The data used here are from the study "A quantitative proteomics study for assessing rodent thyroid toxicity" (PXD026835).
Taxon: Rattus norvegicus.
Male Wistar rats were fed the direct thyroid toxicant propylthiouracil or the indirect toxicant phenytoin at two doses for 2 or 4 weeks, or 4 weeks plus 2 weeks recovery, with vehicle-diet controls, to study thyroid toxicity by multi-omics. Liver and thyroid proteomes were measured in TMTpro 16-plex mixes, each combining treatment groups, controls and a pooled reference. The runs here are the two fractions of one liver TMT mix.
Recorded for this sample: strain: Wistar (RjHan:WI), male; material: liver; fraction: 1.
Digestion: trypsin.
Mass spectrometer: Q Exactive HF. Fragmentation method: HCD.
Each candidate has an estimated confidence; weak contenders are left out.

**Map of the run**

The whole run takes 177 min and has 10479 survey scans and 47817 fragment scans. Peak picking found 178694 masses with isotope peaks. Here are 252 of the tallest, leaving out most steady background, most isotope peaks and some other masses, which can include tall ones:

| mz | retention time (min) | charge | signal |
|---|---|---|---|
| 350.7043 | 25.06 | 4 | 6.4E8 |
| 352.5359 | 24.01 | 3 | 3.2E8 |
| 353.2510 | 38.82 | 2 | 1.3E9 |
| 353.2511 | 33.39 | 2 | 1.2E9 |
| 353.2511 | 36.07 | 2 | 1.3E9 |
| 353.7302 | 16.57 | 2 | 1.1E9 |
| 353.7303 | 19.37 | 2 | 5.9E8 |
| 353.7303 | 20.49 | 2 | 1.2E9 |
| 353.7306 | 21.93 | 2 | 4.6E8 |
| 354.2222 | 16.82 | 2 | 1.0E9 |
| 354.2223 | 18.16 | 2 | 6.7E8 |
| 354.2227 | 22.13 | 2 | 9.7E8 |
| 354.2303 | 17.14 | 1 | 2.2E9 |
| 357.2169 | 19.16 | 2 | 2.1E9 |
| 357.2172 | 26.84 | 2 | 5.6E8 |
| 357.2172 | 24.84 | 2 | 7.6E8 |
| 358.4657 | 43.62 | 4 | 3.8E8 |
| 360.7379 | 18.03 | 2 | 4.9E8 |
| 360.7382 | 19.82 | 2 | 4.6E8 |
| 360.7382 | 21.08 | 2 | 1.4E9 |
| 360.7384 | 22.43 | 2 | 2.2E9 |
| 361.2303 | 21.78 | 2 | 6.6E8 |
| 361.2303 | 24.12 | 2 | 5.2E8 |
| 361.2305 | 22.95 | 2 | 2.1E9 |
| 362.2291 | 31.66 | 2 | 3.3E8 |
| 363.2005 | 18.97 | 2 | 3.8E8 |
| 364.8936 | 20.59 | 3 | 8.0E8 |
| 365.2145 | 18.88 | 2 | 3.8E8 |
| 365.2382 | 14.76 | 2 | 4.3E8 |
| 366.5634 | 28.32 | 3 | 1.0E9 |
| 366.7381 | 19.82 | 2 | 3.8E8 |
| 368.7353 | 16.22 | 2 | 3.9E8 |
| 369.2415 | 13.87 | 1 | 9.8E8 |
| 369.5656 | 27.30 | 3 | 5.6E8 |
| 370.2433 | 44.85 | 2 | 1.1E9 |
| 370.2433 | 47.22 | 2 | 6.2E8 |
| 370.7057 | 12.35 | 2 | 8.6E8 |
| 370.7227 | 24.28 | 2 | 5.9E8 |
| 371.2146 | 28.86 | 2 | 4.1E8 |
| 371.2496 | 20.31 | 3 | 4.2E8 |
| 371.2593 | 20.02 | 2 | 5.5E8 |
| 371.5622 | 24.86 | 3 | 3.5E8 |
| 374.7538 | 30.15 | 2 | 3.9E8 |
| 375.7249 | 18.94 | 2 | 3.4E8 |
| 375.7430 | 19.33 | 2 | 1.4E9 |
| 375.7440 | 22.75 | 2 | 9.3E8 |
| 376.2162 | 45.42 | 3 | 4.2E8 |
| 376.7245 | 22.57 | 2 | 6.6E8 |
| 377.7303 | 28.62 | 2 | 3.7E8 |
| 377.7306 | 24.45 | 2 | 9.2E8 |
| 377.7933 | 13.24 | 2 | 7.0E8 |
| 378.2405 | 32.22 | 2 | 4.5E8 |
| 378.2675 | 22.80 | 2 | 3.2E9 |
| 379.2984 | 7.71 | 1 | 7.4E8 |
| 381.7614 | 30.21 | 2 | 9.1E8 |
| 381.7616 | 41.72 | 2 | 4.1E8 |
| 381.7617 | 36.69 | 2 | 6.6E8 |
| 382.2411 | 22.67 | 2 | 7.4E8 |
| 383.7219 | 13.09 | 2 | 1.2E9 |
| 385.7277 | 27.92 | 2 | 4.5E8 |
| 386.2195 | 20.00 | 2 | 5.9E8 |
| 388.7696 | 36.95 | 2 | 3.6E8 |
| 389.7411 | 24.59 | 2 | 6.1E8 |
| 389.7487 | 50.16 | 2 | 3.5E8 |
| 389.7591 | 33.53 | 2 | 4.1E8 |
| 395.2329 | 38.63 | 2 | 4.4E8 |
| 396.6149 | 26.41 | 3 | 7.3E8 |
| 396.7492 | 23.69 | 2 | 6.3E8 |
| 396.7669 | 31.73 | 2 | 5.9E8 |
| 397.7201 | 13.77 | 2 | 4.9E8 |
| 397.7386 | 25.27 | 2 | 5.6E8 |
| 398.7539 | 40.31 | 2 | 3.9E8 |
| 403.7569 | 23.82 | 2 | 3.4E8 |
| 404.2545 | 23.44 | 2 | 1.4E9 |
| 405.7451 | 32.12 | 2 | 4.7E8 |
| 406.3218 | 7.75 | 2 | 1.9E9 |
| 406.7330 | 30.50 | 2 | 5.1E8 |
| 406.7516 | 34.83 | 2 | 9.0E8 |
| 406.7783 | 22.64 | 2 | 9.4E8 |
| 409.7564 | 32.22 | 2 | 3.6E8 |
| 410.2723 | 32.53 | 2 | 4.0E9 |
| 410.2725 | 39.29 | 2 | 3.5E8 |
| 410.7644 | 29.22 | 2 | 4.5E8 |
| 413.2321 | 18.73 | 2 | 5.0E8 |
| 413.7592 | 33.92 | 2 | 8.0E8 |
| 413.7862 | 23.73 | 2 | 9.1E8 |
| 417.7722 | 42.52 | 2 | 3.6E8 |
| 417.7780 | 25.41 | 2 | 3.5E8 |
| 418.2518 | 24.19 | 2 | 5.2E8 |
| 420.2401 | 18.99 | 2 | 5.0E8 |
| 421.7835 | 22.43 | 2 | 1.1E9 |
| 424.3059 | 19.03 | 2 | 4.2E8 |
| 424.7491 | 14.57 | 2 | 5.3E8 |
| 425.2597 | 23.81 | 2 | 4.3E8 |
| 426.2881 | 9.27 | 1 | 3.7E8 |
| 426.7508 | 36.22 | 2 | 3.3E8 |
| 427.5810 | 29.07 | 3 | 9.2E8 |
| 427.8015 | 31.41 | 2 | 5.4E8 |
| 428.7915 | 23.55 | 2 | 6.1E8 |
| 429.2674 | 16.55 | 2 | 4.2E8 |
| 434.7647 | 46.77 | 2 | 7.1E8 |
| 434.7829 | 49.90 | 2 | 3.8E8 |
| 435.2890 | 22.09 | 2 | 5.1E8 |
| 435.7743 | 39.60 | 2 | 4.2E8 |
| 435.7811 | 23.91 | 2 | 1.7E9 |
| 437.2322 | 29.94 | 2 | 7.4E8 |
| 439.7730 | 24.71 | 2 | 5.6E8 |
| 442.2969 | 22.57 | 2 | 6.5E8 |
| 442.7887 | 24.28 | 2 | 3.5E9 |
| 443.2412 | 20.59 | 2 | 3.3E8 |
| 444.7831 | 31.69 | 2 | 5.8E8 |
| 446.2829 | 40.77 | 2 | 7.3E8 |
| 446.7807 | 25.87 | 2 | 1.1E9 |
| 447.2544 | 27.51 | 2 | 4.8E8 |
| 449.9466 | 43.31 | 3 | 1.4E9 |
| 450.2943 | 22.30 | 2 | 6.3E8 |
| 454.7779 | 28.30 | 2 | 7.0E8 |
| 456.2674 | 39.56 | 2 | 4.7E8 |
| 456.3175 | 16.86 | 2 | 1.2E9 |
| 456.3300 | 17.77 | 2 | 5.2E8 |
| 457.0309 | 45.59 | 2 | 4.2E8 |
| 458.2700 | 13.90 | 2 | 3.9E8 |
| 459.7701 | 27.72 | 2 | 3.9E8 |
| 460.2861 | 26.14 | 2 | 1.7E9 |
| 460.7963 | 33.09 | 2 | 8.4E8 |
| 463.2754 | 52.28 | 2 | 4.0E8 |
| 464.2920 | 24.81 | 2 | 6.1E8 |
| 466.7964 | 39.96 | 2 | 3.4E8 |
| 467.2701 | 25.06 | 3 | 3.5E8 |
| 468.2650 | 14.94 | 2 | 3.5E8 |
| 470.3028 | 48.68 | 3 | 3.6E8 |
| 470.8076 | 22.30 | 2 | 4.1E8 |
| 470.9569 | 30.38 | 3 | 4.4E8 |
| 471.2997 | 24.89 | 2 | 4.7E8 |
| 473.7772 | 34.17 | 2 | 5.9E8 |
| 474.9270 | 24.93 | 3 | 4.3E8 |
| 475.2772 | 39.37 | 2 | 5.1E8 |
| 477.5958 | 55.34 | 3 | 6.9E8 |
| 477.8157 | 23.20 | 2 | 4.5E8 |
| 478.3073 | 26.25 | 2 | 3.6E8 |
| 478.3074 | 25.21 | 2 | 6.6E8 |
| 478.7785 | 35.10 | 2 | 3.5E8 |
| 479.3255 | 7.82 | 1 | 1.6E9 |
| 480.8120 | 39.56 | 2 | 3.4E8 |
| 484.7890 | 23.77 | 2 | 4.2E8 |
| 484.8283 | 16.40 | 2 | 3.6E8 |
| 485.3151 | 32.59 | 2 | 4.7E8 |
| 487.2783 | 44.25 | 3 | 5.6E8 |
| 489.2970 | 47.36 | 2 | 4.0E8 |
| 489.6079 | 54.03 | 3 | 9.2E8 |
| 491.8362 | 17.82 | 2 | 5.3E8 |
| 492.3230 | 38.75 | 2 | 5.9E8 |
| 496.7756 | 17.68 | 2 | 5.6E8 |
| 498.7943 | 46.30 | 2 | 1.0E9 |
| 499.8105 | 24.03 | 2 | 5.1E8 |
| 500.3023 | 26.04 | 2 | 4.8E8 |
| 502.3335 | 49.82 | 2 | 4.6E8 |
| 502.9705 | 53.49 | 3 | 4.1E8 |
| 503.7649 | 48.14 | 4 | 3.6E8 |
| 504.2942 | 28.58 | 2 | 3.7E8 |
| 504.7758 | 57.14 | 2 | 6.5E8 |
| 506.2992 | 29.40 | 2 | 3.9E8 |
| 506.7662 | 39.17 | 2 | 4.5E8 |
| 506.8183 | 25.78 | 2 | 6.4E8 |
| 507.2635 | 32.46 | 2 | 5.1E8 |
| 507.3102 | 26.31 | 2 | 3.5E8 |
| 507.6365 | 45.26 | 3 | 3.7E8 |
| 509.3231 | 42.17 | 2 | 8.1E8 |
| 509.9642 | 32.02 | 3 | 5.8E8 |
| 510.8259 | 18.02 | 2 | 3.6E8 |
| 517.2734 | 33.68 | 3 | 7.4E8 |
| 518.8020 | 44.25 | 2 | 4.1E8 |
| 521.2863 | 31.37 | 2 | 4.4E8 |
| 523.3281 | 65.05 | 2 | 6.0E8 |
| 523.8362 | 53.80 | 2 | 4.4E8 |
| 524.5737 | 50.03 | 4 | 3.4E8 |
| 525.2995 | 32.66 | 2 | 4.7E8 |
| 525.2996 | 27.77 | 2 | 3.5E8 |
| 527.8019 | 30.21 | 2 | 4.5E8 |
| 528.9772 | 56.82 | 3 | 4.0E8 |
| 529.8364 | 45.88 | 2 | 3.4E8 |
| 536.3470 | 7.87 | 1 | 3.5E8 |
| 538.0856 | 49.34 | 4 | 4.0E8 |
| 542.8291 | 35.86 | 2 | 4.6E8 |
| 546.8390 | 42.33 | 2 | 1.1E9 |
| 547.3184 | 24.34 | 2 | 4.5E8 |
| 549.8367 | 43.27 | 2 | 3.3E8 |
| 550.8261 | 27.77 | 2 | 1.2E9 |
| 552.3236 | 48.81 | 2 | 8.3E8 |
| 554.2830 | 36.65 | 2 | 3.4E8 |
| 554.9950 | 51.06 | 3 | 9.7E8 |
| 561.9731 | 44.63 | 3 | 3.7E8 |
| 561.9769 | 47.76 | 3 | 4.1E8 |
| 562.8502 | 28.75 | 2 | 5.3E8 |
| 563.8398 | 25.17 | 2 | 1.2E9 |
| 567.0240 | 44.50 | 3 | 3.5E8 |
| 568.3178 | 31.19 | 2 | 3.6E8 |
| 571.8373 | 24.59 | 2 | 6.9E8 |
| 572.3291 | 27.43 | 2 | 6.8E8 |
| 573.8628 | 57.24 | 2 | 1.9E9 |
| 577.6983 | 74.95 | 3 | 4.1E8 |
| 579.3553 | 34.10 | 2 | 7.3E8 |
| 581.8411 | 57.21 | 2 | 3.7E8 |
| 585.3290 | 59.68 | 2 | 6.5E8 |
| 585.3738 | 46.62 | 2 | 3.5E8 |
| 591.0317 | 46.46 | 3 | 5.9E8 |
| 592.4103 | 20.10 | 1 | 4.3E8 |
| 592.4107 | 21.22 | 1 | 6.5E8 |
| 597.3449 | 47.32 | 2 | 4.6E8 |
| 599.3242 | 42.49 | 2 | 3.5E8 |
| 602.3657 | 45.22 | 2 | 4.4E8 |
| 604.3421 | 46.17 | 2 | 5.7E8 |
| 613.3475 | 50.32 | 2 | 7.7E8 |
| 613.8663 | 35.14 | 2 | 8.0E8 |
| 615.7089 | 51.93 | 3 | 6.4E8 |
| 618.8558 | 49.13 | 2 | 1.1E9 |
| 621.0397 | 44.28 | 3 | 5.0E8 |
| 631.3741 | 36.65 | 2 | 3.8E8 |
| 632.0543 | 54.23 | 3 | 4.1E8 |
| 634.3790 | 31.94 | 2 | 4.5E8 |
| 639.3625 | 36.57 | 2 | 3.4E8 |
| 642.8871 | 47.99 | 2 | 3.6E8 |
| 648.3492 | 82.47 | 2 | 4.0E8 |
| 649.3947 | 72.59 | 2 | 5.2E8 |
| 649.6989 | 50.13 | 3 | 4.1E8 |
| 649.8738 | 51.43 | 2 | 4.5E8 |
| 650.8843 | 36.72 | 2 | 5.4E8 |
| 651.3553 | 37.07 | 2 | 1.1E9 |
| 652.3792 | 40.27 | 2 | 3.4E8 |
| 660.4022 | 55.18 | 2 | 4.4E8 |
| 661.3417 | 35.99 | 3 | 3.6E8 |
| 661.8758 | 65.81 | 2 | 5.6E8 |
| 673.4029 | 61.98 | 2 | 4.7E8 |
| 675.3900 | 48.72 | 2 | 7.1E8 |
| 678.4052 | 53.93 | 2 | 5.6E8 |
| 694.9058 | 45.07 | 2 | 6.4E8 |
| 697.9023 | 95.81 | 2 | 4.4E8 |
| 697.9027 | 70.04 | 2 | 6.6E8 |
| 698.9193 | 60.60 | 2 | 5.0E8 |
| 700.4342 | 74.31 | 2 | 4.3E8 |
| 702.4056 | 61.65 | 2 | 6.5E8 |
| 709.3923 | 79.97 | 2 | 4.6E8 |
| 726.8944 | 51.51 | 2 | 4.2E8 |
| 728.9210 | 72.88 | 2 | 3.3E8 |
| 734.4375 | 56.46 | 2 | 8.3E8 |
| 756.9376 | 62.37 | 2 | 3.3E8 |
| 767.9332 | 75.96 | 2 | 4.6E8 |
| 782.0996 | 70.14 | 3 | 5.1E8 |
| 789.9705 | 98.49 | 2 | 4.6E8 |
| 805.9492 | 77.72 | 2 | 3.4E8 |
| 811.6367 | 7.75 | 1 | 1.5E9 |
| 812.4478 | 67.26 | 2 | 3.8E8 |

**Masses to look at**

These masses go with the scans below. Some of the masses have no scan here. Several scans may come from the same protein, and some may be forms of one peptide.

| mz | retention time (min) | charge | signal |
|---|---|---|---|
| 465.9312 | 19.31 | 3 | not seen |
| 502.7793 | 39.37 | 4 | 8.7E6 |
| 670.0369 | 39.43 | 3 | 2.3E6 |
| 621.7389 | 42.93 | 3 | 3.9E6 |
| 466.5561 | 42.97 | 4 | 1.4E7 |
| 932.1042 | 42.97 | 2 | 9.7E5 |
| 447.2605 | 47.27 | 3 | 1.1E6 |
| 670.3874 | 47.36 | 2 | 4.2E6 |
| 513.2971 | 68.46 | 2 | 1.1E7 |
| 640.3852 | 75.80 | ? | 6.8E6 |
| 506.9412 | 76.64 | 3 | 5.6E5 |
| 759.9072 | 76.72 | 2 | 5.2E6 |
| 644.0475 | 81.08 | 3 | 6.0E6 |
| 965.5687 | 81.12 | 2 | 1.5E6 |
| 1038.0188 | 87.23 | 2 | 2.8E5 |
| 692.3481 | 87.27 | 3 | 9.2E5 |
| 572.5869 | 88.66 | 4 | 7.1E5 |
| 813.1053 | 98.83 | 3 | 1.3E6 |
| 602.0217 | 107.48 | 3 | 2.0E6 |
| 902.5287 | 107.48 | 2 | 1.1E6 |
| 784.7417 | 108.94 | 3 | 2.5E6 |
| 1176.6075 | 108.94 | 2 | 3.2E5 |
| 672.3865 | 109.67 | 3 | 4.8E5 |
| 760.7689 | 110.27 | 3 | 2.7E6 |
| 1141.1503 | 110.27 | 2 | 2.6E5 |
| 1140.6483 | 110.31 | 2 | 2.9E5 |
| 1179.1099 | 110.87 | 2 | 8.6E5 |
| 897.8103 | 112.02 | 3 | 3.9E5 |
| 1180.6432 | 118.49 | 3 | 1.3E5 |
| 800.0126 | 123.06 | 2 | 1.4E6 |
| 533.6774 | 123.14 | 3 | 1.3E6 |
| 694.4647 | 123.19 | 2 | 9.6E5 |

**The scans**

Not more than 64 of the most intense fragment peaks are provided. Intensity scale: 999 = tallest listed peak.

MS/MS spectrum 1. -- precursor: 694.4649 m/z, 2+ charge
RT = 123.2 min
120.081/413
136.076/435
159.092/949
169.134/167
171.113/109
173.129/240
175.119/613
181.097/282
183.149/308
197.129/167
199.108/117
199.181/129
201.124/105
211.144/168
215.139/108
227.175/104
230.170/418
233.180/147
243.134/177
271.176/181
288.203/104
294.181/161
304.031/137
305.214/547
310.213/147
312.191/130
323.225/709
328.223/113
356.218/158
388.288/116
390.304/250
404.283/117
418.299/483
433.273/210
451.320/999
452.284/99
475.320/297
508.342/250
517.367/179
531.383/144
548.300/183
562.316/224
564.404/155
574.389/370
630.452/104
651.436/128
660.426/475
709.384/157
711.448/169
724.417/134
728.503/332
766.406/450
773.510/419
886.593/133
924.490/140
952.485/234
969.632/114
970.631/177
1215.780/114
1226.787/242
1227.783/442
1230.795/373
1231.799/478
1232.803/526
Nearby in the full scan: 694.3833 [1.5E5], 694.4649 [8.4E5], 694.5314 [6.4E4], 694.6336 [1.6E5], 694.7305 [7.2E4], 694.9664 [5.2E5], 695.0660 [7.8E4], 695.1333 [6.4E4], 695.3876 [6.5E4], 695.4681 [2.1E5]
Leading candidate: [TMTpro]-ILELLTLIR
Confidence: near certain
Peak labels:
175.119	y1
288.203	y2
728.503	y6
970.631	y8
418.299	b1
531.383	b2
660.426	b3
773.510	b4
886.593	b5
271.176	y2-NH3
969.632	b6-H2O
390.304	a1
310.213	LLT-H2O internal
328.223	LLT internal
356.218	LEL internal
305.214	whole tag

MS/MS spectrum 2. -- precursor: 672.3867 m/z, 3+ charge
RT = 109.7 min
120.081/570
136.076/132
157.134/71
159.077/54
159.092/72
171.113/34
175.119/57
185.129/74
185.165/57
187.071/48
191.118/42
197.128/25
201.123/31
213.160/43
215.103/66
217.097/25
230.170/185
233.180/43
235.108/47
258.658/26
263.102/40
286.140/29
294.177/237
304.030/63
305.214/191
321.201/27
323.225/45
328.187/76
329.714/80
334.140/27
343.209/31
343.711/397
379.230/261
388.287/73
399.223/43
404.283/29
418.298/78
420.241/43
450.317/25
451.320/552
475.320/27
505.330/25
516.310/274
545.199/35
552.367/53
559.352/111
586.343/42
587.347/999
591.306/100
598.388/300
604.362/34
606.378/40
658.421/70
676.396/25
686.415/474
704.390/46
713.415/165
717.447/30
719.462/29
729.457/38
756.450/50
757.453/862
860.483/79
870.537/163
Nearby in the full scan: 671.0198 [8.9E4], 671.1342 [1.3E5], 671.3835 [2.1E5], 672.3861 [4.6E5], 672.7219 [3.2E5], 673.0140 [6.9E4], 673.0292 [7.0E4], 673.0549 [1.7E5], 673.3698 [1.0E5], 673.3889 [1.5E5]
Leading candidate: [TMTpro]-PNAVALVDAFDFK[TMTpro]
Confidence: near certain
Peak labels:
451.320	y1
598.388	y2
713.415	y3
860.483	y4
516.310	b2
587.347	b3
686.415	b4
757.453	b5
870.537	b6
559.352	a3
658.421	a4
729.457	a5
157.134	AL-CO internal
159.077	DA-CO internal
171.113	AV internal
185.129	AL internal
185.165	LV-CO internal
187.071	DA internal
213.160	LV internal
215.103	VD internal
235.108	FD-CO internal
263.102	FD internal
286.140	VDA internal
328.187	LVD internal
334.140	DAF internal
399.223	ALVD internal
120.081	imm F
305.214	whole tag

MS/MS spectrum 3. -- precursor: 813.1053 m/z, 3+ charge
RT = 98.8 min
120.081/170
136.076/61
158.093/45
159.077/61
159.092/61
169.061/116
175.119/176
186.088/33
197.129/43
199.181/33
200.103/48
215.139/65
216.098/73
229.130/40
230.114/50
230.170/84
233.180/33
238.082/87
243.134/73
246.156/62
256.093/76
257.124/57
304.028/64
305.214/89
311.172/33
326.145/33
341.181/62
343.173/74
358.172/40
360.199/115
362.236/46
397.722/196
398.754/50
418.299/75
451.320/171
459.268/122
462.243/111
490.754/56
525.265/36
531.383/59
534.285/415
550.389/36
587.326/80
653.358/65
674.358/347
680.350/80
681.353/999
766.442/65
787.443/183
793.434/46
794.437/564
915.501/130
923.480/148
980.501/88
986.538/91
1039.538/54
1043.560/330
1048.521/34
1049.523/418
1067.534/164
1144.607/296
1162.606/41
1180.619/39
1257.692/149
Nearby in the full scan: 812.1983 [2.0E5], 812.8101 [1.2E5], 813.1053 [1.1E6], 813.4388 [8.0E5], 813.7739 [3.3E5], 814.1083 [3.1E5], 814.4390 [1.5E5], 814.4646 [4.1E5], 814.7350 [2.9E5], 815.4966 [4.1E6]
Leading candidate: [TMTpro]-GGDFLEGSIITGAQLSQVNAR
Confidence: near certain
Peak labels:
175.119	y1
246.156	y2
360.199	y3
459.268	y4
587.326	y5
674.358	y6
787.443	y7
915.501	y8
986.538	y9
1043.560	y10
1144.607	y11
1257.692	y12
362.236	b1
534.285	b3
681.353	b4
794.437	b5
923.480	b6
980.501	b7
1067.534	b8
1180.619	b9
158.093	y1-NH3
229.130	y2-NH3
343.173	y3-NH3
1049.523	b8-H2O
1162.606	b9-H2O
653.358	a4
766.442	a5
1039.538	a8
159.077	TG internal
186.088	NA internal
197.129	IT-H2O internal
200.103	AQ internal
215.139	IT internal
216.098	SQ internal
230.114	TGA internal
243.134	LE internal
257.124	GAQ internal
358.172	TGAQ internal
120.081	imm F
305.214	whole tag

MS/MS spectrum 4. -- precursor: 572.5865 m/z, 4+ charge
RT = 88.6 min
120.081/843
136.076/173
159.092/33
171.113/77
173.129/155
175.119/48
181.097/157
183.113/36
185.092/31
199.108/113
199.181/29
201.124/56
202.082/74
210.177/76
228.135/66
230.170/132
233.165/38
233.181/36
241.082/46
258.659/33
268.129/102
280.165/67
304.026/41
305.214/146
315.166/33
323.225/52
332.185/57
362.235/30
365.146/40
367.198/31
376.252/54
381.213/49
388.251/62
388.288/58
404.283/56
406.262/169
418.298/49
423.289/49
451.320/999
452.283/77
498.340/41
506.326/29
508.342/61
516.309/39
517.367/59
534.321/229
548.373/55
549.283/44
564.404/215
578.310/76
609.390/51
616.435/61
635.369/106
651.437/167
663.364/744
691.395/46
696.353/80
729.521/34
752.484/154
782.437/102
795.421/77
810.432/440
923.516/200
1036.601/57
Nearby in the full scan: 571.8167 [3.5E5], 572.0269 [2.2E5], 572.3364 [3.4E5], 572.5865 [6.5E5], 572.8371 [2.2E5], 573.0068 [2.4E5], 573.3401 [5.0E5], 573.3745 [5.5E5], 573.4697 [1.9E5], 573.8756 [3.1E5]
Leading candidate: [TMTpro]-TQEFILNSPTVTSIK[TMTpro] at M+1
Confidence: near certain
Peak labels:
451.320	y1
564.404	y2
651.437	y3
752.484	y4
406.262	b1
534.321	b2
663.364	b3
810.432	b4
923.516	b5
1036.601	b6
516.309	b2-H2O
506.326	a2
635.369	a3
782.437	a4
171.113	PT-CO internal
173.129	TV-CO internal
181.097	PT-H2O internal
183.113	TV-H2O internal
185.092	SP internal
199.108	PT internal
201.124	TV internal
202.082	NS internal
228.135	LN internal
315.166	LNS internal
120.081	imm F
305.214	whole tag

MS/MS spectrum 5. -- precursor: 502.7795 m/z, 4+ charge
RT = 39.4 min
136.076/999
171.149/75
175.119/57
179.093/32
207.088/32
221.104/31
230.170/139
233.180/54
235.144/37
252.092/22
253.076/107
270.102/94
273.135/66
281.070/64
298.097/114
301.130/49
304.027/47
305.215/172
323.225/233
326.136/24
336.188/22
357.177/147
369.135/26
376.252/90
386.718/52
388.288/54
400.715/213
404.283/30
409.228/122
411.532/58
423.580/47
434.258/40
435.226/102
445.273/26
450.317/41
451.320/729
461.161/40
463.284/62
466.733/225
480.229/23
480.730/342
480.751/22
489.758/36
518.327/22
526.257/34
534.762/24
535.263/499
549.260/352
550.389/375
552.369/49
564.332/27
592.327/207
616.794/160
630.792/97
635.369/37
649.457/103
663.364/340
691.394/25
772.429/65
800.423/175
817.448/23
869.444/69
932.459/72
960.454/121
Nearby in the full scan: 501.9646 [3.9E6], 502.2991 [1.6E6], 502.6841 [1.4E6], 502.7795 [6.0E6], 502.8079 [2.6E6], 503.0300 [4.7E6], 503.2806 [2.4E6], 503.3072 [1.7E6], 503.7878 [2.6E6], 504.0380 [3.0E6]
Leading candidate: [TMTpro]-ASEAHC[Carbamidomethyl]HYVVVK[TMTpro]
Confidence: near certain
Peak labels:
451.320	y1
550.389	y2
649.457	y3
376.252	b1
463.284	b2
592.327	b3
663.364	b4
800.423	b5
400.715	b5++
960.454	b6
480.730	b6++
549.260	b7++
630.792	b8++
445.273	b2-H2O
564.332	a3
635.369	a4
772.429	a5
932.459	a6
270.102	HC[Carbamidomethyl]-CO internal
273.135	HY-CO internal
298.097	HC[Carbamidomethyl] internal
301.130	HY internal
369.135	AHC[Carbamidomethyl] internal
461.161	C[Carbamidomethyl]HY internal
136.076	imm Y
305.215	whole tag

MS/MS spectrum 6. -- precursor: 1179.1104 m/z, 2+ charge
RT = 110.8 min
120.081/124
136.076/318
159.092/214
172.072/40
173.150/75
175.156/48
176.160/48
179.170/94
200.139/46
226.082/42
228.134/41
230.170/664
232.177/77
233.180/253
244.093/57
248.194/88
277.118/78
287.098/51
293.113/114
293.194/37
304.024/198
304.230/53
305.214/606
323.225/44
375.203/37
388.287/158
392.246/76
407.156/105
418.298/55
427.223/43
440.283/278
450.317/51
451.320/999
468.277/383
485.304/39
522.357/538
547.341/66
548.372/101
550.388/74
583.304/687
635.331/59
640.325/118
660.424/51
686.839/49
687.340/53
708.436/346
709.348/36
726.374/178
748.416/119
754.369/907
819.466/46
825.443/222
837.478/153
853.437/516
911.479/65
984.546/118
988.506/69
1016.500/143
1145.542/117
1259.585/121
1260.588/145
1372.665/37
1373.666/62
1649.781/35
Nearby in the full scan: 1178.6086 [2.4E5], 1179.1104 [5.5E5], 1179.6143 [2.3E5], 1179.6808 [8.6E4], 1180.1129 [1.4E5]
Leading candidate: [TMTpro]-YDGNVYENLFEWAK[TMTpro] at M+1
Confidence: near certain
Peak labels:
451.320	y1
522.357	y2
708.436	y3
837.478	y4
984.546	y5
468.277	b1
583.304	b2
640.325	b3
754.369	b4
853.437	b5
1016.500	b6
1145.542	b7
1259.585	b8
1372.665	b9
819.466	y4-H2O
440.283	a1
726.374	a4
825.443	a5
988.506	a6
172.072	GN internal
200.139	NL-CO internal
226.082	EN-H2O internal
228.134	NL internal
244.093	EN internal
277.118	FE internal
287.098	DGN internal
293.113	YE internal
375.203	NLF internal
407.156	YEN internal
120.081	imm F
136.076	imm Y
159.092	imm W
305.214	whole tag
1260.588	b8 isotope
1373.666	b9 isotope

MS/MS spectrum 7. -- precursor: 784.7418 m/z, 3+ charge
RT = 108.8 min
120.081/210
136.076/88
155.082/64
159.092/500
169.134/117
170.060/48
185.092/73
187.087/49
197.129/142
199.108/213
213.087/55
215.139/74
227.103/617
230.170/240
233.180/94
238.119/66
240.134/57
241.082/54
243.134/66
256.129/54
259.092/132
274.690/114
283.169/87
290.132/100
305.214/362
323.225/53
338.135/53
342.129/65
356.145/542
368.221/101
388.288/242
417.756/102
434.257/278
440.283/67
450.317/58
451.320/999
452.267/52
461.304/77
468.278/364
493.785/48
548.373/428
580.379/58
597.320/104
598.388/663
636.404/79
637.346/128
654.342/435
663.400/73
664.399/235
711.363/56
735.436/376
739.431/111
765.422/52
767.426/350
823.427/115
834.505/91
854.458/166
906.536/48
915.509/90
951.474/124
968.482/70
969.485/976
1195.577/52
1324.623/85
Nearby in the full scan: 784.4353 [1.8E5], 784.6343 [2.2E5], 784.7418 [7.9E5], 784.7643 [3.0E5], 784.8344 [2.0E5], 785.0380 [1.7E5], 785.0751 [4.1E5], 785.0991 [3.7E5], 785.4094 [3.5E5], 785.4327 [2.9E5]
Leading candidate: [TMTpro]-EYGISDPEEIMWFK[TMTpro]
Confidence: near certain
Peak labels:
451.320	y1
598.388	y2
915.509	y4
434.257	b1
597.320	b2
654.342	b3
767.426	b4
854.458	b5
969.485	b6
1195.577	b8
1324.623	b9
580.379	y2-H2O
951.474	b6-H2O
739.431	a4
185.092	DP-CO internal
199.108	PE-CO internal
213.087	DP internal
215.139	EI-CO internal
227.103	PE internal
241.082	EE-H2O internal
243.134	EI internal
259.092	EE internal
338.135	PEE-H2O internal
342.129	DPE internal
356.145	PEE internal
120.081	imm F
136.076	imm Y
159.092	imm W
305.214	whole tag

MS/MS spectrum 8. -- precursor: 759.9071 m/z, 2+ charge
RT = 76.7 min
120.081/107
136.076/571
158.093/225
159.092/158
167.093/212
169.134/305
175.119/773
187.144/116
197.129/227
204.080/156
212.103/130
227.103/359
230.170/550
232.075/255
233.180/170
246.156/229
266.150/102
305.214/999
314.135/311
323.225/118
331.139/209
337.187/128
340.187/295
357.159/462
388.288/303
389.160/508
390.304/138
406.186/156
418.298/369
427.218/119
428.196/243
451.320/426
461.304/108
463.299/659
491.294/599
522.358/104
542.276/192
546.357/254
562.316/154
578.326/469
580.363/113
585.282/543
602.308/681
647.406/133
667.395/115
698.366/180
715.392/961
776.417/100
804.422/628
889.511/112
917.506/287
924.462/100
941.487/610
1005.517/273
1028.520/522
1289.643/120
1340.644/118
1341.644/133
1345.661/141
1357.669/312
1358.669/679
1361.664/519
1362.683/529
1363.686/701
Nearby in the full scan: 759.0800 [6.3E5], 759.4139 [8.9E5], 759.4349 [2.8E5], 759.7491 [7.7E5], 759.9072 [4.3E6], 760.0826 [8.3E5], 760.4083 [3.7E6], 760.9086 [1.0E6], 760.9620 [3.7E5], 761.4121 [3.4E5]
Leading candidate: [TMTpro]-WSPELPVC[Carbamidomethyl]AR
Confidence: near certain
Peak labels:
175.119	y1
246.156	y2
406.186	y3
602.308	y5
715.392	y6
941.487	y8
1028.520	y9
491.294	b1
578.326	b2
804.422	b4
917.506	b5
158.093	y1-NH3
389.160	y3-NH3
585.282	y5-NH3
698.366	y6-NH3
924.462	y8-NH3
463.299	a1
889.511	a5
169.134	PV-CO internal
197.129	PV internal
204.080	C[Carbamidomethyl]A-CO internal
227.103	PE internal
232.075	C[Carbamidomethyl]A internal
314.135	SPE internal
340.187	PEL internal
357.159	PVC[Carbamidomethyl] internal
427.218	SPEL internal
428.196	PVC[Carbamidomethyl]A internal
159.092	imm W
305.214	whole tag

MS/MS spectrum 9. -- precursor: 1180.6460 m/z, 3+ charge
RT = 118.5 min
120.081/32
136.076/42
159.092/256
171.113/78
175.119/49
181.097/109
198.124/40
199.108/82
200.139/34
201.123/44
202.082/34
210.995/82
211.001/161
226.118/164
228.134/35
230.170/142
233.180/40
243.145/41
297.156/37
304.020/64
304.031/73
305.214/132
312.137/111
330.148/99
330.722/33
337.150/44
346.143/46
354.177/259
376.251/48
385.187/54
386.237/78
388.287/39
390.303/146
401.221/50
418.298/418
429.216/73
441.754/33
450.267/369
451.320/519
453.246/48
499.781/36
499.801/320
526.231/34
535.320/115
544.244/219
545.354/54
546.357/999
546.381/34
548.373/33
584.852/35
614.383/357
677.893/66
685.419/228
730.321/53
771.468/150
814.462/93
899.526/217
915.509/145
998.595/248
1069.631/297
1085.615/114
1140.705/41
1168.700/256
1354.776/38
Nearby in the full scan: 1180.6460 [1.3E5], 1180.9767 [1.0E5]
Leading candidate: [TMTpro]-IQPQQVAVWPTMVDINSLEGLTEAYK[TMTpro] at M+1
Confidence: near certain
Peak labels:
451.320	y1
614.383	y2
685.419	y3
814.462	y4
915.509	y5
1085.615	y7
418.298	b1
546.357	b2
771.468	b4
899.526	b5
998.595	b6
1069.631	b7
1168.700	b8
1354.776	b9
390.303	a1
1140.705	a8
171.113	VA internal
181.097	PT-H2O internal
198.124	QP-CO internal
199.108	PT internal
200.139	QV-CO internal
201.123	SL internal
202.082	NS internal
226.118	QP internal
228.134	QV internal
312.137	PTM-H2O internal
330.148	PTM internal
346.143	MVD internal
354.177	QPQ internal
385.187	WPT internal
429.216	PTMV internal
453.246	PQQV internal
544.244	PTMVD internal
136.076	imm Y
159.092	imm W
305.214	whole tag

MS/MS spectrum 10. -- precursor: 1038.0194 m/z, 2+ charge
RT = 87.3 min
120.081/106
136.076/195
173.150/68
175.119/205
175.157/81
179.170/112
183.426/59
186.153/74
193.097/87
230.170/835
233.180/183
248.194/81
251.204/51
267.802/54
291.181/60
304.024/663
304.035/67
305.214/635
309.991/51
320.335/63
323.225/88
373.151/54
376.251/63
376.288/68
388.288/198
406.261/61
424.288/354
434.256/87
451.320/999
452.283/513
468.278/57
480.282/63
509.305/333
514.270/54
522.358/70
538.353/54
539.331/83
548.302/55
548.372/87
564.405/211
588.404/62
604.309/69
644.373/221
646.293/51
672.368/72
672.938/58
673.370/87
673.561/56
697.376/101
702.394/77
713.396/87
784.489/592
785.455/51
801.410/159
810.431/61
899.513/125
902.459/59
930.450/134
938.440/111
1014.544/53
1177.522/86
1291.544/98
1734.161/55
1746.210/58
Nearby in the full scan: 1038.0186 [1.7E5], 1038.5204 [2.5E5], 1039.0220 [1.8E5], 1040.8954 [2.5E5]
Leading candidate: [TMTpro]-FGYEEMDN[Deamidated]GYLK[TMTpro]
Confidence: near certain
Peak labels:
451.320	y1
564.405	y2
784.489	y4
899.513	y5
1014.544	y6
452.283	b1
509.305	b2
672.368	b3
801.410	b4
930.450	b5
1291.544	b8
424.288	a1
644.373	a3
902.459	a5
120.081	imm F
136.076	imm Y
305.214	whole tag

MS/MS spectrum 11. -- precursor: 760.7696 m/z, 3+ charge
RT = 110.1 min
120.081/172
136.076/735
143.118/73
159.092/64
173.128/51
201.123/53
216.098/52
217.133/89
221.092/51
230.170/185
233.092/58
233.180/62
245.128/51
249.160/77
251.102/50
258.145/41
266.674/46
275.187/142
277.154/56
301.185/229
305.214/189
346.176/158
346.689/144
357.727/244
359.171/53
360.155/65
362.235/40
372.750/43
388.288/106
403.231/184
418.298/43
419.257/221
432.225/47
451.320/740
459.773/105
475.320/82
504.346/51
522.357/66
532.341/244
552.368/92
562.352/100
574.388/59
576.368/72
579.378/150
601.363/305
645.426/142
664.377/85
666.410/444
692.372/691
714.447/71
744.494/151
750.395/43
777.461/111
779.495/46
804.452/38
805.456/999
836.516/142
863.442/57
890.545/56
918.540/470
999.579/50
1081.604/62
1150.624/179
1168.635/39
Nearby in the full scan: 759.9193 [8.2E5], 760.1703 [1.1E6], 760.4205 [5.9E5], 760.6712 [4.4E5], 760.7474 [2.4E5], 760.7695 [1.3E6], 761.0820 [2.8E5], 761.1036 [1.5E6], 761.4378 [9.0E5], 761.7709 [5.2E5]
Leading candidate: [TMTpro]-NLC[Carbamidomethyl]LLYSLYGISQK[TMTpro]
Confidence: near certain
Peak labels:
451.320	y1
579.378	y2
666.410	y3
779.495	y4
836.516	y5
999.579	y6
419.257	b1
532.341	b2
692.372	b3
805.456	b4
918.540	b5
1081.604	b6
1168.635	b7
562.352	y2-NH3
1150.624	b7-H2O
504.346	a2
664.377	a3
777.461	a4
890.545	a5
173.128	SL-CO internal
201.123	SL internal
216.098	SQ internal
221.092	YG internal
233.092	YS-H2O internal
249.160	LY-CO internal
251.102	YS internal
258.145	GIS internal
277.154	LY internal
136.076	imm Y
305.214	whole tag

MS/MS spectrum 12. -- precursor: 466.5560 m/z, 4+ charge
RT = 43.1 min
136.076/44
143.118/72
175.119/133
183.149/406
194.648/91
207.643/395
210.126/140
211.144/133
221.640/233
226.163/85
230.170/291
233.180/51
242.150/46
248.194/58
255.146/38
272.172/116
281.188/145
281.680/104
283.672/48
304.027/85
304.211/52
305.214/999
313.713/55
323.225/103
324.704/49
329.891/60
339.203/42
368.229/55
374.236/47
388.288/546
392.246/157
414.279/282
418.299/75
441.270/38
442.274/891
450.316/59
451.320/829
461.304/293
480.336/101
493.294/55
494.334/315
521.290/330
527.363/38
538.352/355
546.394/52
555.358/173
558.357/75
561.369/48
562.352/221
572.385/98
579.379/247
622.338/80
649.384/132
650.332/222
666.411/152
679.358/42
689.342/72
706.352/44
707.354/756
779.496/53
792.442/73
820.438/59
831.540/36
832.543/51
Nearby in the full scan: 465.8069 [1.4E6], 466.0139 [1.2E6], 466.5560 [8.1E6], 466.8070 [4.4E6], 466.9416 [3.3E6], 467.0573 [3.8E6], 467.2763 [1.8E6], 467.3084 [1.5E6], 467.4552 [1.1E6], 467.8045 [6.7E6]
Leading candidate: [TMTpro]-HLK[TMTpro]PLQSK[TMTpro]
Confidence: near certain
Peak labels:
451.320	y1
226.163	y1++
538.352	y2
666.411	y3
779.496	y4
442.274	b1
221.640	b1++
555.358	b2
494.334	b3++
329.891	b3+++
649.384	y3-NH3
324.704	y3-H2O++
414.279	a1
527.363	a2
339.203	PLQ internal
305.214	whole tag

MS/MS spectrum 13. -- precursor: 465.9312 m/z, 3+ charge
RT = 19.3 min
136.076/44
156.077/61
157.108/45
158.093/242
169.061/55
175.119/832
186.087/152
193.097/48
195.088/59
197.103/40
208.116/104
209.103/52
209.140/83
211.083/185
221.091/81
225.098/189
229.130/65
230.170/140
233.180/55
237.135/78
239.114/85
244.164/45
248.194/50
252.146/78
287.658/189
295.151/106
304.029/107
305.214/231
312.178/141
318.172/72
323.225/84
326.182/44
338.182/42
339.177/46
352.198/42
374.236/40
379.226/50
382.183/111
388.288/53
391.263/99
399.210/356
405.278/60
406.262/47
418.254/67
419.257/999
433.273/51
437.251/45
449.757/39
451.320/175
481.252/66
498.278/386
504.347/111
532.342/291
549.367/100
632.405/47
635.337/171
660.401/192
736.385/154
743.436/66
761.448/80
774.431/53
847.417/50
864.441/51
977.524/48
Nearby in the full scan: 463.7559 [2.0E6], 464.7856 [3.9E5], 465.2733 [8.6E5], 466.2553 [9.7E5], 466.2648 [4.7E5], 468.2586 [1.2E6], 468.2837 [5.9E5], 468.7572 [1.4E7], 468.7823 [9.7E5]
Leading candidate: [TMTpro]-NLQTHVSHR
Confidence: near certain
Peak labels:
175.119	y1
312.178	y2
399.210	y3
498.278	y4
635.337	y5
318.172	y5++
736.385	y6
864.441	y7
977.524	y8
419.257	b1
532.342	b2
660.401	b3
761.448	b4
449.757	b5++
157.108	y1-H2O
158.093	y1-NH3
295.151	y2-NH3
382.183	y3-NH3
481.252	y4-NH3
847.417	y7-NH3
743.436	b4-H2O
391.263	a1
504.347	a2
632.405	a3
197.103	SH-CO internal
209.140	HV-CO internal
225.098	SH internal
237.135	HV internal
239.114	TH internal
338.182	THV internal
305.214	whole tag

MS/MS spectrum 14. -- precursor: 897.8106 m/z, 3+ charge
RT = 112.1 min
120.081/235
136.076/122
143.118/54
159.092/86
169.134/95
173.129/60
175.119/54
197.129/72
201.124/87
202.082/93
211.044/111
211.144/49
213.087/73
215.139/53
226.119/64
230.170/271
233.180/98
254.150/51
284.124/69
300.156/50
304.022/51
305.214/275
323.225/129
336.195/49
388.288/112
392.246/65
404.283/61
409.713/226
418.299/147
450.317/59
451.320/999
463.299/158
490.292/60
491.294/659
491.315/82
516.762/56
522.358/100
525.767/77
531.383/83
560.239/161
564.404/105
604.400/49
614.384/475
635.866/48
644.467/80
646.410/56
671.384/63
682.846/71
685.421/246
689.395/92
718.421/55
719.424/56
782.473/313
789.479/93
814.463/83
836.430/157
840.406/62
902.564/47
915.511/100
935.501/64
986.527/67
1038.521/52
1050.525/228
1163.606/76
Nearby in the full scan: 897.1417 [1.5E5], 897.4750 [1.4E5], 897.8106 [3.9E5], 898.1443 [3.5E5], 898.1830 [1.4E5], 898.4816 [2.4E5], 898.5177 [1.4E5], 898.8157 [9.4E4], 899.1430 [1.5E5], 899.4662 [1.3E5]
Leading candidate: [TMTpro]-WPTM[Oxidation]VDINSLEGLTEAYK[TMTpro]
Confidence: near certain
Peak labels:
451.320	y1
614.384	y2
685.421	y3
814.463	y4
915.511	y5
491.294	b1
689.395	b3
836.430	b4
935.501	b5
1050.525	b6
1163.606	b7
671.384	b3-H2O
986.527	b6-CH4SO
463.299	a1
173.129	SL-CO internal
197.129	LT-H2O internal
201.124	SL internal
202.082	NS internal
215.139	LT internal
300.156	LEG internal
560.239	PTM[Oxidation]VD internal
136.076	imm Y
159.092	imm W
305.214	whole tag

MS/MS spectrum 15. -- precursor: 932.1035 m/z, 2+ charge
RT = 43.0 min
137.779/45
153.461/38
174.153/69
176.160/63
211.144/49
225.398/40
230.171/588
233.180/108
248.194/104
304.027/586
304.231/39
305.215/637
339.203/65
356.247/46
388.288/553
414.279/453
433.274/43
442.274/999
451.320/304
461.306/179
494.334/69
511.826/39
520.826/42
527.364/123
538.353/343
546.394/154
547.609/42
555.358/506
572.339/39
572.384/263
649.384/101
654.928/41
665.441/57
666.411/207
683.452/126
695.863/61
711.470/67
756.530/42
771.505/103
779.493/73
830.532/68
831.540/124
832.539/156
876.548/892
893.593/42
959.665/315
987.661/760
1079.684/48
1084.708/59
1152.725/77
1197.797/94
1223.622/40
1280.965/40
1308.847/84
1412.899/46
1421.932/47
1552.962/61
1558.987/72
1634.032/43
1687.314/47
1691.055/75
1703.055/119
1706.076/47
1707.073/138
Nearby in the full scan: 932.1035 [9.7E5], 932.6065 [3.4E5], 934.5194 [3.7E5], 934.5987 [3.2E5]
Same neutral mass as scan 12, at another charge and at about the same time. Shared peaks include that scan's b1, b2, y1, y2, y3 and y4.
Leading candidate: [TMTpro]-HLK[TMTpro]PLQSK[TMTpro]
Confidence: near certain
Peak labels:
451.320	y1
538.353	y2
666.411	y3
779.493	y4
876.548	y5
1308.847	y6
654.928	y6++
1421.932	y7
711.470	y7++
442.274	b1
555.358	b2
987.661	b3
1084.708	b4
1197.797	b5
1412.899	b7
649.384	y3-NH3
414.279	a1
527.364	a2
959.665	a3
211.144	PL internal
339.203	PLQ internal
546.394	LK[TMTpro] internal
756.530	LK[TMTpro]PL internal
771.505	K[TMTpro]PLQ internal
305.215	whole tag

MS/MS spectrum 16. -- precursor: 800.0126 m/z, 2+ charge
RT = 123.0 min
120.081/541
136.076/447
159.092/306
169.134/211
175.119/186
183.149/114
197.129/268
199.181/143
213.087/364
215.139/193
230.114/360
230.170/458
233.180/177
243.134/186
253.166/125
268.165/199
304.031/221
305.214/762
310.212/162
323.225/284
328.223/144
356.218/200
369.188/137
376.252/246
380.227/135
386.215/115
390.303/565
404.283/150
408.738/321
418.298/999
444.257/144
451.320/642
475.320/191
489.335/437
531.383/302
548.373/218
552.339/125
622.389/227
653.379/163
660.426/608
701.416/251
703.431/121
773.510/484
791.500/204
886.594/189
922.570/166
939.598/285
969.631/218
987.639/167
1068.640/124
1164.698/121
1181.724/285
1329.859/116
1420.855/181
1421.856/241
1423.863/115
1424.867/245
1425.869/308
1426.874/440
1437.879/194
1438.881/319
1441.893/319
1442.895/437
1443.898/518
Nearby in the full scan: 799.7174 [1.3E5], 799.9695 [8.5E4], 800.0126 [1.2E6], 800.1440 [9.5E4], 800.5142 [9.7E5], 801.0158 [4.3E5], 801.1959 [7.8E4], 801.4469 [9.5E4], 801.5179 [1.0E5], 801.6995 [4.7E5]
Compared with scan 1, the neutral mass is about 211.10 Da heavier. Shared peaks include that scan's b1, b2, b3, b4 and b5. Moved by the same mass: that scan's y1 to 386.215 (y3 here), y6 to 939.598 (y8 here), y8 to 1181.724 (y10 here).
Leading candidate: [TMTpro]-ILELLTLIRPN
Confidence: near certain
Peak labels:
230.114	y2
386.215	y3
939.598	y8
1068.640	y9
1181.724	y10
418.298	b1
531.383	b2
660.426	b3
773.510	b4
886.594	b5
987.639	b6
213.087	y2-NH3
369.188	y3-NH3
922.570	y8-NH3
1164.698	y10-NH3
969.631	b6-H2O
390.303	a1
791.500	p-NH3++
310.212	LLT-H2O internal
328.223	LLT internal
356.218	LEL internal
305.214	whole tag

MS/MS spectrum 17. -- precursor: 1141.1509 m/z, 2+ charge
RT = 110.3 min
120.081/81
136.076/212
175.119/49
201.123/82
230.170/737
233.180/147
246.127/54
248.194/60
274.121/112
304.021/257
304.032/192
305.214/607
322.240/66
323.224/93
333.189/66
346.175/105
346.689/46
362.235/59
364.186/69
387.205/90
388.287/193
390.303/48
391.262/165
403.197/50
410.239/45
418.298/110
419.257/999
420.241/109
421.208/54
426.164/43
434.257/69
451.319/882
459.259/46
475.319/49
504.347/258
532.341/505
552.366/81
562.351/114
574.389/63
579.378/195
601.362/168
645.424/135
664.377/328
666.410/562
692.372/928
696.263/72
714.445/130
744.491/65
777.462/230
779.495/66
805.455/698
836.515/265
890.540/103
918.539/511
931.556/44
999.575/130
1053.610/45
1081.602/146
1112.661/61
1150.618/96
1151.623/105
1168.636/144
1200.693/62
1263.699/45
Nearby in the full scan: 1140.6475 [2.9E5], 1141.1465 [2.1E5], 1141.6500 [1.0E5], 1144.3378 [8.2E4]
Leading candidate: [TMTpro]-NLC[Carbamidomethyl]LLYSLYGISQK[TMTpro] at M+1
Confidence: near certain
Peak labels:
451.319	y1
579.378	y2
666.410	y3
779.495	y4
836.515	y5
999.575	y6
1112.661	y7
419.257	b1
532.341	b2
692.372	b3
805.455	b4
918.539	b5
1081.602	b6
1168.636	b7
562.351	y2-NH3
1150.618	b7-H2O
1263.699	b8-H2O
391.262	a1
504.347	a2
664.377	a3
777.462	a4
890.540	a5
1053.610	a6
201.123	SL internal
246.127	LC[Carbamidomethyl]-CO internal
274.121	LC[Carbamidomethyl] internal
346.175	LYS-H2O internal
364.186	LYS internal
387.205	LC[Carbamidomethyl]L internal
421.208	SLYG internal
136.076	imm Y
305.214	whole tag
1151.623	b7-H2O isotope

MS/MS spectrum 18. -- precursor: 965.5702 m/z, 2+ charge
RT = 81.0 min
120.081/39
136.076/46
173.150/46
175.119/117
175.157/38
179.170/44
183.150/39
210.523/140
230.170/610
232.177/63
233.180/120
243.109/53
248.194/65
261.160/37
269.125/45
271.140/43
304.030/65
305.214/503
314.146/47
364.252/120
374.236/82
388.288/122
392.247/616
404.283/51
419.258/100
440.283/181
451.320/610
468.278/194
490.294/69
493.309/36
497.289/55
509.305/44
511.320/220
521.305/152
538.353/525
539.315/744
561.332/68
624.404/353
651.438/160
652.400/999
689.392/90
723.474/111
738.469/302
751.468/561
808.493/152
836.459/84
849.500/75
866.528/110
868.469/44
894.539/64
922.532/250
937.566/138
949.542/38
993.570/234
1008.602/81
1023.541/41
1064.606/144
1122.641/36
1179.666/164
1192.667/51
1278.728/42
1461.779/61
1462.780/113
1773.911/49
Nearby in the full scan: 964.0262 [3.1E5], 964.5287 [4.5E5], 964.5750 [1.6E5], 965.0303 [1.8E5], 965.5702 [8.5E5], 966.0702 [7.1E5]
Leading candidate: [TMTpro]-SFLVGNAAQSLSK[TMTpro]
Confidence: near certain
Peak labels:
451.320	y1
538.353	y2
651.438	y3
738.469	y4
866.528	y5
937.566	y6
1008.602	y7
1122.641	y8
1179.666	y9
1278.728	y10
392.247	b1
539.315	b2
652.400	b3
751.468	b4
808.493	b5
922.532	b6
993.570	b7
1064.606	b8
1192.667	b9
849.500	y5-NH3
521.305	b2-H2O
1462.780	b12-NH3
364.252	a1
511.320	a2
624.404	a3
723.474	a4
894.539	a6
243.109	GNA internal
261.160	FL internal
271.140	VGN internal
314.146	GNAA internal
120.081	imm F
305.214	whole tag

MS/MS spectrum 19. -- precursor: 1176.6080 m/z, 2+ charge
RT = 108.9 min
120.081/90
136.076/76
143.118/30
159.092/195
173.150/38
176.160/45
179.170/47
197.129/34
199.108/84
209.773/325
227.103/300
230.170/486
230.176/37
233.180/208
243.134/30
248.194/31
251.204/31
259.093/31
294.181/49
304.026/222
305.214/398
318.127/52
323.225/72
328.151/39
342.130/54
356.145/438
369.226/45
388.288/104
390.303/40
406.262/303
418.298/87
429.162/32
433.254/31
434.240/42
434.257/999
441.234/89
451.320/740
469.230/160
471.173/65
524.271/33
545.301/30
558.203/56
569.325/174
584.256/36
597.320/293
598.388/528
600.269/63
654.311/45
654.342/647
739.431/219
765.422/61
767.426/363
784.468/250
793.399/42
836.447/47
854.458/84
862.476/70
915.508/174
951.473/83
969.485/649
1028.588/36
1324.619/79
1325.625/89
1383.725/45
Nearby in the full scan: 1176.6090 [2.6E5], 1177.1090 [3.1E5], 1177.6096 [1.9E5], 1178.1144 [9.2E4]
Same neutral mass as scan 7, at another charge and at about the same time. Shared peaks include that scan's b3, b4, b5, b6, b9, y1, y2 and y4.
Leading candidate: [TMTpro]-EYGISDPEEIMWFK[TMTpro]
Confidence: near certain
Peak labels:
451.320	y1
598.388	y2
784.468	y3
915.508	y4
1028.588	y5
1383.725	y8
793.399	y10++
434.257	b1
597.320	b2
654.342	b3
767.426	b4
854.458	b5
969.485	b6
1324.619	b9
836.447	b5-H2O
951.473	b6-H2O
406.262	a1
569.325	a2
739.431	a4
199.108	PE-CO internal
227.103	PE internal
243.134	EI internal
259.093	EE internal
318.127	MW internal
342.130	DPE internal
356.145	PEE internal
429.162	SDPE internal
469.230	PEEI internal
471.173	DPEE internal
600.269	PEEIM internal
120.081	imm F
136.076	imm Y
159.092	imm W
305.214	whole tag
1325.625	b9 isotope

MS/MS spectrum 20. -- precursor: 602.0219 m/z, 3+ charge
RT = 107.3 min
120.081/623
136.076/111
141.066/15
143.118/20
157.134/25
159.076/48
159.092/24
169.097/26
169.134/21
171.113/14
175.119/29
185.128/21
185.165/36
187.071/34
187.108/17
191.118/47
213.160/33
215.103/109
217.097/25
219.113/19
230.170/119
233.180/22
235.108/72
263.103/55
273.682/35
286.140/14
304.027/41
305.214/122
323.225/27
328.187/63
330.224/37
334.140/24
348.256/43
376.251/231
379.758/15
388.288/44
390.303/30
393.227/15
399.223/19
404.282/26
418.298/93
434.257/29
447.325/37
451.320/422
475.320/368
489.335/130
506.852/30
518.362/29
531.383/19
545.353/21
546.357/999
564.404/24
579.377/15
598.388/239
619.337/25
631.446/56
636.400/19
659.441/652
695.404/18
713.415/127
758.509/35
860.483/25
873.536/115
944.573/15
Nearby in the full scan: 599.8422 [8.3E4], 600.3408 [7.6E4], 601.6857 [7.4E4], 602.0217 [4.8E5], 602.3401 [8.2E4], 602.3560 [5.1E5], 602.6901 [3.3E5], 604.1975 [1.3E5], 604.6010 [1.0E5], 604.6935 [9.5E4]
Compared with scan 2, this peptide measures about 211.09 Da lighter. Recurring here: that scan's y1, y2, y3 and y4. Shifted by that mass: that scan's b3 to 376.251 (b1 here), b4 to 475.320 (b2 here), b5 to 546.357 (b3 here), b6 to 659.441 (b4 here).
Leading candidate: [TMTpro]-AVALVDAFDFK[TMTpro]
Confidence: near certain
Peak labels:
451.320	y1
598.388	y2
713.415	y3
860.483	y4
376.251	b1
475.320	b2
546.357	b3
659.441	b4
758.509	b5
873.536	b6
944.573	b7
695.404	y3-H2O
348.256	a1
447.325	a2
518.362	a3
631.446	a4
143.118	VA-CO internal
157.134	AL-CO internal
159.076	DA-CO internal
171.113	VA internal
185.128	AL internal
185.165	LV-CO internal
187.071	DA internal
187.108	VD-CO internal
191.118	AF-CO internal
213.160	LV internal
215.103	VD internal
219.113	AF internal
235.108	FD-CO internal
263.103	FD internal
286.140	VDA internal
328.187	LVD internal
334.140	DAF internal
399.223	ALVD internal
120.081	imm F
305.214	whole tag

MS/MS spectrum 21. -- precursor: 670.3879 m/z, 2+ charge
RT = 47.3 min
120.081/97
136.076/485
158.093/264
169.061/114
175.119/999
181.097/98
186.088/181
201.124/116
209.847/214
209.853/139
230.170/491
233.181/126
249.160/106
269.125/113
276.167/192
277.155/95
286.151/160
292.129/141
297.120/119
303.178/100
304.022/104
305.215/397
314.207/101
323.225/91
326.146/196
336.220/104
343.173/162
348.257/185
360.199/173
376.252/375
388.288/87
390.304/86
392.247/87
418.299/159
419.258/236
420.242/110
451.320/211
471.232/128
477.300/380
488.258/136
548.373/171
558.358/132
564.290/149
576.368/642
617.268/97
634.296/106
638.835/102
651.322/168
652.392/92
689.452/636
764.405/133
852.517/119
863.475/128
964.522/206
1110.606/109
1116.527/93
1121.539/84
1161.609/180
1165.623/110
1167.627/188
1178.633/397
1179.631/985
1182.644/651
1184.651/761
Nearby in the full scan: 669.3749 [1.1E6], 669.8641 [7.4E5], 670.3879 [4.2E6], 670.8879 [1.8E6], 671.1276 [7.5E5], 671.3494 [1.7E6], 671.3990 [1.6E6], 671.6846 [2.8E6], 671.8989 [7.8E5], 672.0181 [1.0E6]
Leading candidate: [TMTpro]-ATVLYQGQR
Confidence: near certain
Peak labels:
175.119	y1
303.178	y2
360.199	y3
488.258	y4
651.322	y5
764.405	y6
863.475	y7
964.522	y8
376.252	b1
477.300	b2
576.368	b3
689.452	b4
852.517	b5
158.093	y1-NH3
286.151	y2-NH3
343.173	y3-NH3
471.232	y4-NH3
634.296	y5-NH3
558.358	b3-H2O
348.257	a1
548.373	a3
186.088	QG internal
201.124	TV internal
249.160	LY-CO internal
277.155	LY internal
292.129	YQ internal
314.207	TVL internal
136.076	imm Y
305.215	whole tag

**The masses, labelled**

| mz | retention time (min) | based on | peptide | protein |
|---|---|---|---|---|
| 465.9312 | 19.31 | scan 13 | [TMTpro]-NLQTHVSHR | Acox1 |
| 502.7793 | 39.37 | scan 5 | [TMTpro]-ASEAHC[Carbamidomethyl]HYVVVK[TMTpro] | Acox1 |
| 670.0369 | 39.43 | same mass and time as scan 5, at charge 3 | [TMTpro]-ASEAHC[Carbamidomethyl]HYVVVK[TMTpro] | Acox1 |
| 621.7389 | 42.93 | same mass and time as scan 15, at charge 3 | [TMTpro]-HLK[TMTpro]PLQSK[TMTpro] | Acox1 |
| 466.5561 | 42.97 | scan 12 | [TMTpro]-HLK[TMTpro]PLQSK[TMTpro] | Acox1 |
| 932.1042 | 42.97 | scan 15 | [TMTpro]-HLK[TMTpro]PLQSK[TMTpro] | Acox1 |
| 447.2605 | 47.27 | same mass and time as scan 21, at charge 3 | [TMTpro]-ATVLYQGQR | Apoh |
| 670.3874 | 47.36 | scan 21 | [TMTpro]-ATVLYQGQR | Apoh |
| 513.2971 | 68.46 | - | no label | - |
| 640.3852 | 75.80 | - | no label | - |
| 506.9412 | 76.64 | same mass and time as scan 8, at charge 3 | [TMTpro]-WSPELPVC[Carbamidomethyl]AR | Apoh |
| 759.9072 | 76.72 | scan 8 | [TMTpro]-WSPELPVC[Carbamidomethyl]AR | Apoh |
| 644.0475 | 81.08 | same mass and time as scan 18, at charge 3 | [TMTpro]-SFLVGNAAQSLSK[TMTpro] | Acox1 |
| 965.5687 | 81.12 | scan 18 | [TMTpro]-SFLVGNAAQSLSK[TMTpro] | Acox1 |
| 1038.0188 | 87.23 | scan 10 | [TMTpro]-FGYEEMDN[Deamidated]GYLK[TMTpro] | Acox1 |
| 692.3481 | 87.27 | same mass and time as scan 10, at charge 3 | [TMTpro]-FGYEEMDN[Deamidated]GYLK[TMTpro] | Acox1 |
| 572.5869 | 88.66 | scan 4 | [TMTpro]-TQEFILNSPTVTSIK[TMTpro] at M+1 | Acox1 |
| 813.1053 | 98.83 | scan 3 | [TMTpro]-GGDFLEGSIITGAQLSQVNAR | Acox1 |
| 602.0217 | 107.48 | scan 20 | [TMTpro]-AVALVDAFDFK[TMTpro] | Acox1 |
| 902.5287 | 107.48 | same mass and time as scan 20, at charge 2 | [TMTpro]-AVALVDAFDFK[TMTpro] | Acox1 |
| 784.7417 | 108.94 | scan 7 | [TMTpro]-EYGISDPEEIMWFK[TMTpro] | Acox1 |
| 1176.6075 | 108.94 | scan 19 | [TMTpro]-EYGISDPEEIMWFK[TMTpro] | Acox1 |
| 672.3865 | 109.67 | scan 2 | [TMTpro]-PNAVALVDAFDFK[TMTpro] | Acox1 |
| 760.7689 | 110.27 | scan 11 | [TMTpro]-NLC[Carbamidomethyl]LLYSLYGISQK[TMTpro] | Acox1 |
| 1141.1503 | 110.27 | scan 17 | [TMTpro]-NLC[Carbamidomethyl]LLYSLYGISQK[TMTpro] at M+1 | Acox1 |
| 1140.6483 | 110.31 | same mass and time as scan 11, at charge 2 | [TMTpro]-NLC[Carbamidomethyl]LLYSLYGISQK[TMTpro] | Acox1 |
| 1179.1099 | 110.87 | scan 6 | [TMTpro]-YDGNVYENLFEWAK[TMTpro] at M+1 | Acox1 |
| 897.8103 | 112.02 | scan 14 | [TMTpro]-WPTM[Oxidation]VDINSLEGLTEAYK[TMTpro] | Acox1 |
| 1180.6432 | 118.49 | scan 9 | [TMTpro]-IQPQQVAVWPTMVDINSLEGLTEAYK[TMTpro] at M+1 | Acox1 |
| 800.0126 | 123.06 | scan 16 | [TMTpro]-ILELLTLIRPN | Acox1 |
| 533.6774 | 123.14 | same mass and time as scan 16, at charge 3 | [TMTpro]-ILELLTLIRPN | Acox1 |
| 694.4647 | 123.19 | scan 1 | [TMTpro]-ILELLTLIR | Acox1 |

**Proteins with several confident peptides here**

- Scans 1, 2, 3, 4, 5, 6, 7, 9, 10, 11, 12, 13, 14, 15, 16, 17, 18, 19 and 20: 16 peptides of Peroxisomal acyl-coenzyme A oxidase 1 (Acox1, P07872). These scans cover residues 76-89, 160-174, 230-241, 283-295, 463-488, 501-509, 526-537, 557-613, 624-637 and 653-660 of its 661 residues.
- Scans 8 and 21: 2 peptides of Beta-2-glycoprotein 1 (Apoh, P26644). These scans cover residues 82-91 and 223-231 of its 297 residues.